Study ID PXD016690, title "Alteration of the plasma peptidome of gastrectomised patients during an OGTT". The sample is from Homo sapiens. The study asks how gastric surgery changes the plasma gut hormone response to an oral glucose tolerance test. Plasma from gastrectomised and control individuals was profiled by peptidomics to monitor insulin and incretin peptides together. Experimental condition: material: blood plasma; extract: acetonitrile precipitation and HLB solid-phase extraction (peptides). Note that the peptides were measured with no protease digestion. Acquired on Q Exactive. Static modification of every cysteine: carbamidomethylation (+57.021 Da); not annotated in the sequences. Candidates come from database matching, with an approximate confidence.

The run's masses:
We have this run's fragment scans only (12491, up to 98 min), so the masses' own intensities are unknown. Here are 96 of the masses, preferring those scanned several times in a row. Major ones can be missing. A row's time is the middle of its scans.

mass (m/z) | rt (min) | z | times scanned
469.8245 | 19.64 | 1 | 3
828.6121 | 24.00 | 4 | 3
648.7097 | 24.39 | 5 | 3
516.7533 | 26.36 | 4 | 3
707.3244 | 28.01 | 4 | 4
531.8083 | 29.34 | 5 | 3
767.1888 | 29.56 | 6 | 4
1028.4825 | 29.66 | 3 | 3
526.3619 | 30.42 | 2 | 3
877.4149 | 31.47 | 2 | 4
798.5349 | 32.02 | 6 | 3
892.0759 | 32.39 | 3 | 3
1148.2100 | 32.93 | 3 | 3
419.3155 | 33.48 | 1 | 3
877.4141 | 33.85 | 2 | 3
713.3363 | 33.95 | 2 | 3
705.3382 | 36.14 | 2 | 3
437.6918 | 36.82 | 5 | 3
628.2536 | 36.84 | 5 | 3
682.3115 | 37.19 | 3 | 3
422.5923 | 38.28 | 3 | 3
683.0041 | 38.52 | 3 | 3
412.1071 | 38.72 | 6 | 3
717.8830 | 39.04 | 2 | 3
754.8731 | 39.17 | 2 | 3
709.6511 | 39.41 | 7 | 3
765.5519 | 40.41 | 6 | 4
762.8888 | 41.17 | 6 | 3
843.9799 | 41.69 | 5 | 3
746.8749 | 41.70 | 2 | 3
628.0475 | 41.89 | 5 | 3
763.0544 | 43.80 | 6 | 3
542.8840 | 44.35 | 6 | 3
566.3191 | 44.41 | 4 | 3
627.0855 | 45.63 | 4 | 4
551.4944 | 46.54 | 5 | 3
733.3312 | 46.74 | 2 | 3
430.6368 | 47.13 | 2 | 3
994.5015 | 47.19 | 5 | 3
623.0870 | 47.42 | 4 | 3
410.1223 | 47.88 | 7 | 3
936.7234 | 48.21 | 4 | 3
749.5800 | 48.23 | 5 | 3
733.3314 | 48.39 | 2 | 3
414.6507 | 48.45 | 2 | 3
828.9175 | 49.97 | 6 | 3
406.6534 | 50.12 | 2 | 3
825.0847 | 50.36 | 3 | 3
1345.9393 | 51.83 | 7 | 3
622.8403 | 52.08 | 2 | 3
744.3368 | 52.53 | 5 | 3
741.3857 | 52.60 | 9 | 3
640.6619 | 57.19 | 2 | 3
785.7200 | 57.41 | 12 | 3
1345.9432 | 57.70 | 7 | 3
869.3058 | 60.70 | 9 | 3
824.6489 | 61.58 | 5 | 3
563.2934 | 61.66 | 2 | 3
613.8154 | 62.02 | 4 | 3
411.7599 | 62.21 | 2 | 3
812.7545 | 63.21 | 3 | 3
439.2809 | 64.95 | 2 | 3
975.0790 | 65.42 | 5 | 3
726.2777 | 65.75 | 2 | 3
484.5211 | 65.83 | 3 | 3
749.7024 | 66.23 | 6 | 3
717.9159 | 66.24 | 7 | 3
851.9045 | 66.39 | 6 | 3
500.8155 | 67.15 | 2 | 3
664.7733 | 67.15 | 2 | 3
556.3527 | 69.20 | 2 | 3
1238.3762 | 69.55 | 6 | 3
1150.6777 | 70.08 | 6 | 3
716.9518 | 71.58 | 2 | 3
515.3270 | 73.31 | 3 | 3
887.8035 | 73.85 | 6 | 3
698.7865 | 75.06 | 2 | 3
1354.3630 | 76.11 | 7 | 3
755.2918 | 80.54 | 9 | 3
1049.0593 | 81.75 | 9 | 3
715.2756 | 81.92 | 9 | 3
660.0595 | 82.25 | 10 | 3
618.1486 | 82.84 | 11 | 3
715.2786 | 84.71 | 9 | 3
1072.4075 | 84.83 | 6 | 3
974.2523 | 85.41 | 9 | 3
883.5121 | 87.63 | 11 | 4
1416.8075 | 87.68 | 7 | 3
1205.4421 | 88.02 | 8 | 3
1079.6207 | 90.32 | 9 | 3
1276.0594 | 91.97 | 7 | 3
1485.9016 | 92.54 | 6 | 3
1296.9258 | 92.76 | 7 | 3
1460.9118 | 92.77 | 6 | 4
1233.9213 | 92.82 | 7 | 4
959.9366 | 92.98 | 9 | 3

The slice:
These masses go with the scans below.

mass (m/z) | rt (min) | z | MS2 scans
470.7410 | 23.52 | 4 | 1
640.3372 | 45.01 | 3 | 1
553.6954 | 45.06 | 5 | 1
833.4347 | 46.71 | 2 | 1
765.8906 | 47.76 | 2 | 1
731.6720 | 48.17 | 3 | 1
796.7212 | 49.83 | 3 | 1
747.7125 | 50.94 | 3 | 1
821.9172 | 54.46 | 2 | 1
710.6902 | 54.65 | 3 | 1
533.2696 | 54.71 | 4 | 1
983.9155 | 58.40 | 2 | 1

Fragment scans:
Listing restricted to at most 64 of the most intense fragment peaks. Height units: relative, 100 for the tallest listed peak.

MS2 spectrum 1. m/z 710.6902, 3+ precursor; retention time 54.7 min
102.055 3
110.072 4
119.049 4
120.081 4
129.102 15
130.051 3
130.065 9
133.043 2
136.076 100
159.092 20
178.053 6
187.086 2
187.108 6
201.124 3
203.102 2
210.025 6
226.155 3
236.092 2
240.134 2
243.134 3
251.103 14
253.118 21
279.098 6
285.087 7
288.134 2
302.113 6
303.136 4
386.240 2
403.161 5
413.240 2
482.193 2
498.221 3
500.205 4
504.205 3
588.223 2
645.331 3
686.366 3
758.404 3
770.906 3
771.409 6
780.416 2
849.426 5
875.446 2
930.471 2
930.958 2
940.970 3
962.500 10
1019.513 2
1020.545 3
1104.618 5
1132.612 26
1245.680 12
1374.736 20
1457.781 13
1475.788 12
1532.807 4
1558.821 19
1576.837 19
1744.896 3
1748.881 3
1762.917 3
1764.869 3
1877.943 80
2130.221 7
Candidates: {"KEKHYYIGIIETTWDYA": "high, 99%"}
Explained peaks: 136.076 is imm. Y, 1877.943 is b15, 1132.612 is b9, 253.118 is y2, 1374.736 is b11, 159.092 is imm. W, 1558.821 is b13-H2O, 1576.837 is b13, 251.103 is internal-DY-CO, 1457.781 is b12-H2O, 1475.788 is b12, 962.500 is b7, 302.113 is internal-WD, 279.098 is internal-DY, 849.426 is b6, 403.161 is internal-TWD, 1104.618 is a9, 110.072 is imm. H, 1762.917 is b14, 243.134 is internal-IE, 102.055 is imm. E, 1744.896 is b14-H2O, 504.205 is internal-TTWD, 686.366 is b5, 240.134 is b2-H2O, 288.134 is internal-TW, 203.102 is internal-TT, 386.240 is b3, 930.958 is b15-NH3^2, 930.471 is b15-H2O^2, 413.240 is internal-GIIE, 780.416 is b13-NH3^2

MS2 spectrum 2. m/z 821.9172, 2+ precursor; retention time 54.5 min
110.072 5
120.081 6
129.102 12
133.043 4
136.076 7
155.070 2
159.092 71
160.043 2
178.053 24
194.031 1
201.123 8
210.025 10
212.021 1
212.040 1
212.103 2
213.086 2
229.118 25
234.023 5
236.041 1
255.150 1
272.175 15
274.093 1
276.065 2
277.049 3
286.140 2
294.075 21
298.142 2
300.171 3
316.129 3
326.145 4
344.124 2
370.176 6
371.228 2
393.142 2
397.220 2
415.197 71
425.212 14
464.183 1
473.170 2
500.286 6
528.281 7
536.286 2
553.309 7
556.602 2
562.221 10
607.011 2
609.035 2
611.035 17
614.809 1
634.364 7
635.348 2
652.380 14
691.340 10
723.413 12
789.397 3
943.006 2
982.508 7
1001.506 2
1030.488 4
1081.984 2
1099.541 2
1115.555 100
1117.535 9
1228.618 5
Candidates: {"VEWIPNNVKVAVCD": "high, 99%"}
Explained peaks: 1115.555 is y10, 159.092 is imm. W, 415.197 is b3, 229.118 is b2, 294.075 is y2, 272.175 is internal-WI-CO, 425.212 is internal-PNNV, 652.380 is internal-PNNVKV, 691.340 is y6, 201.123 is a2, 553.309 is internal-PNNVK, 528.281 is b4, 500.286 is a4, 1228.618 is y11, 133.043 is imm. C(cam), 326.145 is internal-PNN, 300.171 is internal-WI, 316.129 is internal-EW, 397.220 is internal-WIP, 393.142 is y3, 212.103 is internal-PN, 276.065 is y2-H2O, 464.183 is y4

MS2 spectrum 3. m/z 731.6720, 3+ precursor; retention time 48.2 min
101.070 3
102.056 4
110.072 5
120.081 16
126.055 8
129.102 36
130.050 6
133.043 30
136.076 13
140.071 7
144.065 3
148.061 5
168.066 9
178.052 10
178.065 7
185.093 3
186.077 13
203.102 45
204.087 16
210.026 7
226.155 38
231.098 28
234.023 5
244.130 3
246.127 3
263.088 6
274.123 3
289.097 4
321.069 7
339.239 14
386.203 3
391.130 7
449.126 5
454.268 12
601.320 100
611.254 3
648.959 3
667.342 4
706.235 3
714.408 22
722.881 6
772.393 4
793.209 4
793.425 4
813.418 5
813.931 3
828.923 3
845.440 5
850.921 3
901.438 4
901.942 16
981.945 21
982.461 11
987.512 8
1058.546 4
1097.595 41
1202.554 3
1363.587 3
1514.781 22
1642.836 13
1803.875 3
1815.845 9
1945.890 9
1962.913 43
Candidates: {"TECCQAADKAACLLPKLDE": "high, 99%"}
Explained peaks: 601.320 is y5, 203.102 is a2, 1962.913 is y17, 226.155 is internal-PK, 133.043 is imm. C(cam), 231.098 is b2, 1514.781 is y14, 714.408 is y6, 981.945 is y17^2, 901.942 is y16^2, 339.239 is internal-LPK, 1642.836 is y15, 454.268 is internal-PKLD, 1945.890 is y17-NH3, 987.512 is y8, 391.130 is b3, 321.069 is internal-CC, 263.088 is y2, 130.050 is y1-H2O, 148.061 is y1, 449.126 is internal-CCQ, 813.418 is y15-NH3^2, 289.097 is internal-CQ, 1058.546 is y9, 102.056 is imm. E, 274.123 is internal-CL, 244.130 is internal-DK, 101.070 is imm. Q, 386.203 is internal-AADK, 246.127 is internal-CL-CO

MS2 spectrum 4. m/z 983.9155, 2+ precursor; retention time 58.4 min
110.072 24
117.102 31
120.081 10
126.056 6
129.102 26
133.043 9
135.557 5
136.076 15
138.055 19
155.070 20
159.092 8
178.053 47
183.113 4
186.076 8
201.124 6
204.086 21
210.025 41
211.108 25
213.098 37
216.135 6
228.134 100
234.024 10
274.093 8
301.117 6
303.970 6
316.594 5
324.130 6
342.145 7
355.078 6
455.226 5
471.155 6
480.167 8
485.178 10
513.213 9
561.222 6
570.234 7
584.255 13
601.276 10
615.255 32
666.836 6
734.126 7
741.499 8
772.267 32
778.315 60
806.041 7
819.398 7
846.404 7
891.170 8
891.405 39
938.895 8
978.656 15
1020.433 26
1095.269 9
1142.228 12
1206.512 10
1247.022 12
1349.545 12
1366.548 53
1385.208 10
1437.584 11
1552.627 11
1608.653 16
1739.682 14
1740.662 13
Candidates: {"VQMGNACWELYCLEHG": "high, 99%"}
Explained peaks: 228.134 is b2, 778.315 is y6, 1366.548 is y10, 891.405 is y7, 213.098 is y2, 615.255 is y5, 1020.433 is y8, 211.108 is b2-NH3, 110.072 is imm. H, 1608.653 is y13, 136.076 is imm. Y, 1739.682 is y14, 584.255 is b6-NH3, 1437.584 is y11, 1206.512 is y9, 601.276 is b6, 513.213 is b5-NH3, 133.043 is imm. C(cam), 159.092 is imm. W, 342.145 is y3, 324.130 is y3-H2O, 455.226 is y4

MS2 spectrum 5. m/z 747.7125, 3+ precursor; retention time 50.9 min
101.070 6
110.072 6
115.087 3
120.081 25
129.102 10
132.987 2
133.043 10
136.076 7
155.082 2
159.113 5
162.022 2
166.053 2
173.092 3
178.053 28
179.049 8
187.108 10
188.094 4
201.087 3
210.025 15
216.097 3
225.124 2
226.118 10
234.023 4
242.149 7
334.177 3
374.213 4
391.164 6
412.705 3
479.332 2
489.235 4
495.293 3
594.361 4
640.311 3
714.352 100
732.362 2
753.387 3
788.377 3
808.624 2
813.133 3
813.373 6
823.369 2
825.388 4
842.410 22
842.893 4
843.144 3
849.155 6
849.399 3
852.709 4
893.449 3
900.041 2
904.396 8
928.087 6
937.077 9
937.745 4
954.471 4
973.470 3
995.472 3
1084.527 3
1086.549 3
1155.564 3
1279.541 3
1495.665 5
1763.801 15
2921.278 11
Candidates: {"SVFPQQTGQLAELQPQDRAGA": "fairly high, 90%"}
Explained peaks: 714.352 is y7, 120.081 is imm. F, 842.410 is y8, 187.108 is b2, 226.118 is internal-PQ, 242.149 is internal-QL, 101.070 is imm. Q, 159.113 is a2, 954.471 is y18^2, 374.213 is y4, 825.388 is y8-NH3, 489.235 is y5, 1084.527 is y10, 788.377 is b7, 201.087 is internal-AE, 412.705 is y8-H2O^2, 973.470 is b9, 1155.564 is y11, 173.092 is internal-AE-CO, 334.177 is b3, 1086.549 is b10

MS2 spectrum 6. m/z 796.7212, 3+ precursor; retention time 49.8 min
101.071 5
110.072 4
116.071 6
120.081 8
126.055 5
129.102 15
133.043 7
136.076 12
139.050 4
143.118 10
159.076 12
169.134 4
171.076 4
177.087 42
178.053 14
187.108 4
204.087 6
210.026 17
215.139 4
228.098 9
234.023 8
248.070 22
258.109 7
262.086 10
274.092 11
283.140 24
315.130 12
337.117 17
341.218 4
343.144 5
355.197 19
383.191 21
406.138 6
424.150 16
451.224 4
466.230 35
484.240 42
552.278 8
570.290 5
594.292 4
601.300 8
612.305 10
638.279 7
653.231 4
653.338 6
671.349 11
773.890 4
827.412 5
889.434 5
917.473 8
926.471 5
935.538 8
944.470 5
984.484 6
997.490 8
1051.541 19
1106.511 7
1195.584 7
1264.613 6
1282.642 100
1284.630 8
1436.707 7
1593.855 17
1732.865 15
Candidates: {"(-17.03)-QSALTQPRSVSGSPGQSVTISCTG": "high, 99%"}
Explained peaks: 1282.642 is b13, 484.240 is b5, 177.087 is y2, 466.230 is b5-H2O, 283.140 is internal-PGQ, 248.070 is internal-SC, 383.191 is b4, 1051.541 is b10, 355.197 is a4, 337.117 is y3, 424.150 is y4, 1732.865 is b18-H2O, 159.076 is y2-H2O, 612.305 is b6, 262.086 is internal-CT, 917.473 is b19-H2O^2, 1195.584 is b12, 133.043 is imm. C(cam), 1106.511 is y11, 1436.707 is b15, 638.279 is y6, 1264.613 is b13-H2O, 406.138 is y4-H2O, 101.071 is imm. Q, 570.290 is internal-PGQSVT, 926.471 is b19^2, 773.890 is b16-H2O^2, 215.139 is internal-LT, 187.108 is internal-SV, 594.292 is b6-H2O, 171.076 is a2

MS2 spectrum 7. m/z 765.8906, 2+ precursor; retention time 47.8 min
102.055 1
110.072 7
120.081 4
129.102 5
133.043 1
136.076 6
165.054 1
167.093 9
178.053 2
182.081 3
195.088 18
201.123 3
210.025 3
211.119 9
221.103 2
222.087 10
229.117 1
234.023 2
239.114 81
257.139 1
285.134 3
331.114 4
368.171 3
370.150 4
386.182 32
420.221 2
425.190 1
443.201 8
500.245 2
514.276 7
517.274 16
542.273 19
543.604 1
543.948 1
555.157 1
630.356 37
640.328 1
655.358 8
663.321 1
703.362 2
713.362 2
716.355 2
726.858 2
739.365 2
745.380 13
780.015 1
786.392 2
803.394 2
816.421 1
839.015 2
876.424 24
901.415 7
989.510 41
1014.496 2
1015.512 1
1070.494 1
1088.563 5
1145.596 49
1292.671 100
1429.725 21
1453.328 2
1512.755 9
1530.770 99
Candidates: {"THFGVLMDLPRSAS": "high, 99%"}
Explained peaks: 1292.671 is y12, 1530.770 is p, 239.114 is b2, 1145.596 is y11, 989.510 is y9, 630.356 is y6, 386.182 is b3, 876.424 is y8, 1429.725 is y13, 542.273 is b5, 517.274 is y5, 745.380 is y7, 211.119 is a2, 655.358 is b6, 443.201 is b4, 110.072 is imm. H, 514.276 is a5, 901.415 is b8, 1088.563 is y10, 120.081 is imm. F, 285.134 is internal-HF, 368.171 is b3-H2O, 201.123 is internal-DL-CO, 1014.496 is b9, 786.392 is b7, 221.103 is b2-H2O, 500.245 is y5-NH3, 713.362 is b13^2, 420.221 is y4, 229.117 is internal-DL, 257.139 is internal-HF-CO, 425.190 is b4-H2O

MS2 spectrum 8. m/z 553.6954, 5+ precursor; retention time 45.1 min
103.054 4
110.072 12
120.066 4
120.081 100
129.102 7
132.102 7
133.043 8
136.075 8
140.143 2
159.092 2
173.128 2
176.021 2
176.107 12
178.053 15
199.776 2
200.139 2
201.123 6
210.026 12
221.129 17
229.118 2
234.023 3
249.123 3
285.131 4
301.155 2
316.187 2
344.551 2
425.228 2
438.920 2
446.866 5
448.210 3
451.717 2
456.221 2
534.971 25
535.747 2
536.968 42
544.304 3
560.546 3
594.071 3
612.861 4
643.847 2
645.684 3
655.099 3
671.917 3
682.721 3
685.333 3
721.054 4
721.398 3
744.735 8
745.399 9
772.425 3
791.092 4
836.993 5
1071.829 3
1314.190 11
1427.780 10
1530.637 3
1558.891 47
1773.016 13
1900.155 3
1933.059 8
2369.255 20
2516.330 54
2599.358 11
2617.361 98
Candidates: {"FTFHADICTLSEKERQIKKQTAL": "high, 99%"}
Explained peaks: 120.081 is imm. F, 2617.361 is y22, 2516.330 is y21, 1558.891 is y13, 2369.255 is y20, 221.129 is a2, 1773.016 is y15, 110.072 is imm. H, 2599.358 is y22-H2O, 1933.059 is y16, 744.735 is y19^3, 133.043 is imm. C(cam), 132.102 is y1, 201.123 is internal-LS, 721.054 is y18^3, 671.917 is y11^2, 682.721 is y17^3, 249.123 is b2, 229.118 is internal-DI, 173.128 is internal-LS-CO

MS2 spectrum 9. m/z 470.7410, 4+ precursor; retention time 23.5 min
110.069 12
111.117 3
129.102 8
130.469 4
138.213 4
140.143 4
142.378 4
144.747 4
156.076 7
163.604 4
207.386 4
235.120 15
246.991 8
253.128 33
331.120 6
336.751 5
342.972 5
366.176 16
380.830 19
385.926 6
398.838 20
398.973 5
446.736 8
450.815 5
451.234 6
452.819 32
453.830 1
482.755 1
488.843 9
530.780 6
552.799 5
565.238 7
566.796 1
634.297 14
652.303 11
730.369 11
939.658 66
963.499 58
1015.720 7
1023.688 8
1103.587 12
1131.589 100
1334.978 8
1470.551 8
Candidates: {"VSSKPQAHGAPAPPSGSAPH": "fairly high, 90%"}
Explained peaks: 1131.589 is b12, 963.499 is b10, 253.128 is y2, 366.176 is y8-H2O^2, 235.120 is y2-H2O, 634.297 is y7-H2O, 1103.587 is a12, 110.069 is imm. H, 652.303 is y7, 446.736 is b9^2, 156.076 is y1, 530.780 is b11^2

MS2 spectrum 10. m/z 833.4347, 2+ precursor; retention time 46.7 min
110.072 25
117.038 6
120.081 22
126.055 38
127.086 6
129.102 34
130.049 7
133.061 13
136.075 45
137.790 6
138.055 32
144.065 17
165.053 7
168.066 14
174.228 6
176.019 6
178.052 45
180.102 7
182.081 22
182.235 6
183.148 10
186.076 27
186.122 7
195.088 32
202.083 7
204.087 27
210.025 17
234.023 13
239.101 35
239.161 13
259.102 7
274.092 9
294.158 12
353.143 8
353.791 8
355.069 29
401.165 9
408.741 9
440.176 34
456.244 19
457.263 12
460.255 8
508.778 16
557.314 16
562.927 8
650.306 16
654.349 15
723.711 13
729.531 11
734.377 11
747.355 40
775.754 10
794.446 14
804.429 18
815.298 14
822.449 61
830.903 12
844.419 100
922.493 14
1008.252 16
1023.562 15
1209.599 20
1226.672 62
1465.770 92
Candidates: {"EAPSLRPAPPPISGGGY": "high, 99%"}
Explained peaks: 844.419 is y9, 1465.770 is y15, 1226.672 is b12, 822.449 is b8, 136.075 is imm. Y, 747.355 is y8, 239.101 is y2, 440.176 is y5, 182.081 is y1, 804.429 is b8-H2O, 650.306 is y7, 508.778 is b10^2, 557.314 is b11^2, 654.349 is b6, 794.446 is a8, 734.377 is b7-NH3, 460.255 is b9^2, 353.143 is y4, 202.083 is internal-SGG, 259.102 is internal-SGGG

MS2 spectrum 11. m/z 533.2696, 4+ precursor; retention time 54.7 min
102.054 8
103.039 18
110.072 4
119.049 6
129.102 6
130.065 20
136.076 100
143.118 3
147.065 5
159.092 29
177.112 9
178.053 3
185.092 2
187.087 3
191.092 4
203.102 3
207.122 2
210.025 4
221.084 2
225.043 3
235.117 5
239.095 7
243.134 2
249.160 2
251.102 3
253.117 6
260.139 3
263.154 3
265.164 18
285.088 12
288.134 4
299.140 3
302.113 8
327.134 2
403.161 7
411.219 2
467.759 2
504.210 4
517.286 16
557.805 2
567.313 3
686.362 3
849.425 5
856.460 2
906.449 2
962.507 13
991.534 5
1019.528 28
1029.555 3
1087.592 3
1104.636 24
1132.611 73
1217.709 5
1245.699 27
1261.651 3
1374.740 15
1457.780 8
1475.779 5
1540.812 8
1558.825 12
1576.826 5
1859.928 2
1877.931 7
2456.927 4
The same neutral mass as scan 1, in a different charge state and at about the same time. The peaks in common include that scan's b6, b7, b9, b11, b12, b13, b15 and y2.
Candidates: {"KEKHYYIGIIETTWDYA": "high, 99%"}
Explained peaks: 136.076 is imm. Y, 1132.611 is b9, 159.092 is imm. W, 1019.528 is b8, 1245.699 is b10, 1374.740 is b11, 962.507 is b7, 1558.825 is b13-H2O, 302.113 is internal-WD, 102.054 is imm. E, 1457.780 is b12-H2O, 403.161 is internal-TWD, 1877.931 is b15, 253.117 is y2, 1576.826 is b13, 991.534 is a8, 1475.779 is b12, 849.425 is b6, 1217.709 is a10, 288.134 is internal-TW, 504.210 is internal-TTWD, 110.072 is imm. H, 260.139 is internal-TW-CO, 203.102 is internal-TT, 299.140 is internal-YY-CO, 686.362 is b5, 1859.928 is b15-H2O, 243.134 is internal-IE, 185.092 is internal-TT-H2O, 557.805 is b9-H2O^2, 327.134 is internal-YY

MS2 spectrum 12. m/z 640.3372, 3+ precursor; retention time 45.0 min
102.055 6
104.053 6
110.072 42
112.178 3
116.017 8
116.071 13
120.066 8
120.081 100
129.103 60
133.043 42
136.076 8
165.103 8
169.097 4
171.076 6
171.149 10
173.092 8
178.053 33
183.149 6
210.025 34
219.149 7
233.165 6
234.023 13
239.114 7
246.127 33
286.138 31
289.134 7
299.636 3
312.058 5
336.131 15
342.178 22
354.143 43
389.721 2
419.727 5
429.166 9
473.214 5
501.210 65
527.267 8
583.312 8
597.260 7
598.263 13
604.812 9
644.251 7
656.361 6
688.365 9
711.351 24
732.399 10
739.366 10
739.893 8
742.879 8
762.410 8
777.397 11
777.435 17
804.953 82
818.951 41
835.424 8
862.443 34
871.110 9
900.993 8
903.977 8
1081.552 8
Candidates: {"HTDLSGKVFVFPRESVT": "fairly high, 90%"}
Explained peaks: 120.081 is imm. F, 354.143 is b3, 110.072 is imm. H, 336.131 is b3-H2O, 739.366 is b7, 688.365 is y6, 835.424 is y7, 120.066 is y1, 1081.552 is y9, 239.114 is b2, 102.055 is y1-H2O, 419.727 is b8^2

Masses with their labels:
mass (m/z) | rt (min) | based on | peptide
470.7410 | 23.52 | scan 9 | VSSKPQAHGAPAPPSGSAPH
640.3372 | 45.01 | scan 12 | HTDLSGKVFVFPRESVT
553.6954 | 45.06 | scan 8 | FTFHADICTLSEKERQIKKQTAL
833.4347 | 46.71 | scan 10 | EAPSLRPAPPPISGGGY
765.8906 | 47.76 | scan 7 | THFGVLMDLPRSAS
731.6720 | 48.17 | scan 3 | TECCQAADKAACLLPKLDE
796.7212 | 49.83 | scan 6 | (-17.03)-QSALTQPRSVSGSPGQSVTISCTG
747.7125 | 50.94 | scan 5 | SVFPQQTGQLAELQPQDRAGA
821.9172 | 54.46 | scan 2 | VEWIPNNVKVAVCD
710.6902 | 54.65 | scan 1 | KEKHYYIGIIETTWDYA
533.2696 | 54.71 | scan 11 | KEKHYYIGIIETTWDYA
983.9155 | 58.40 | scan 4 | VQMGNACWELYCLEHG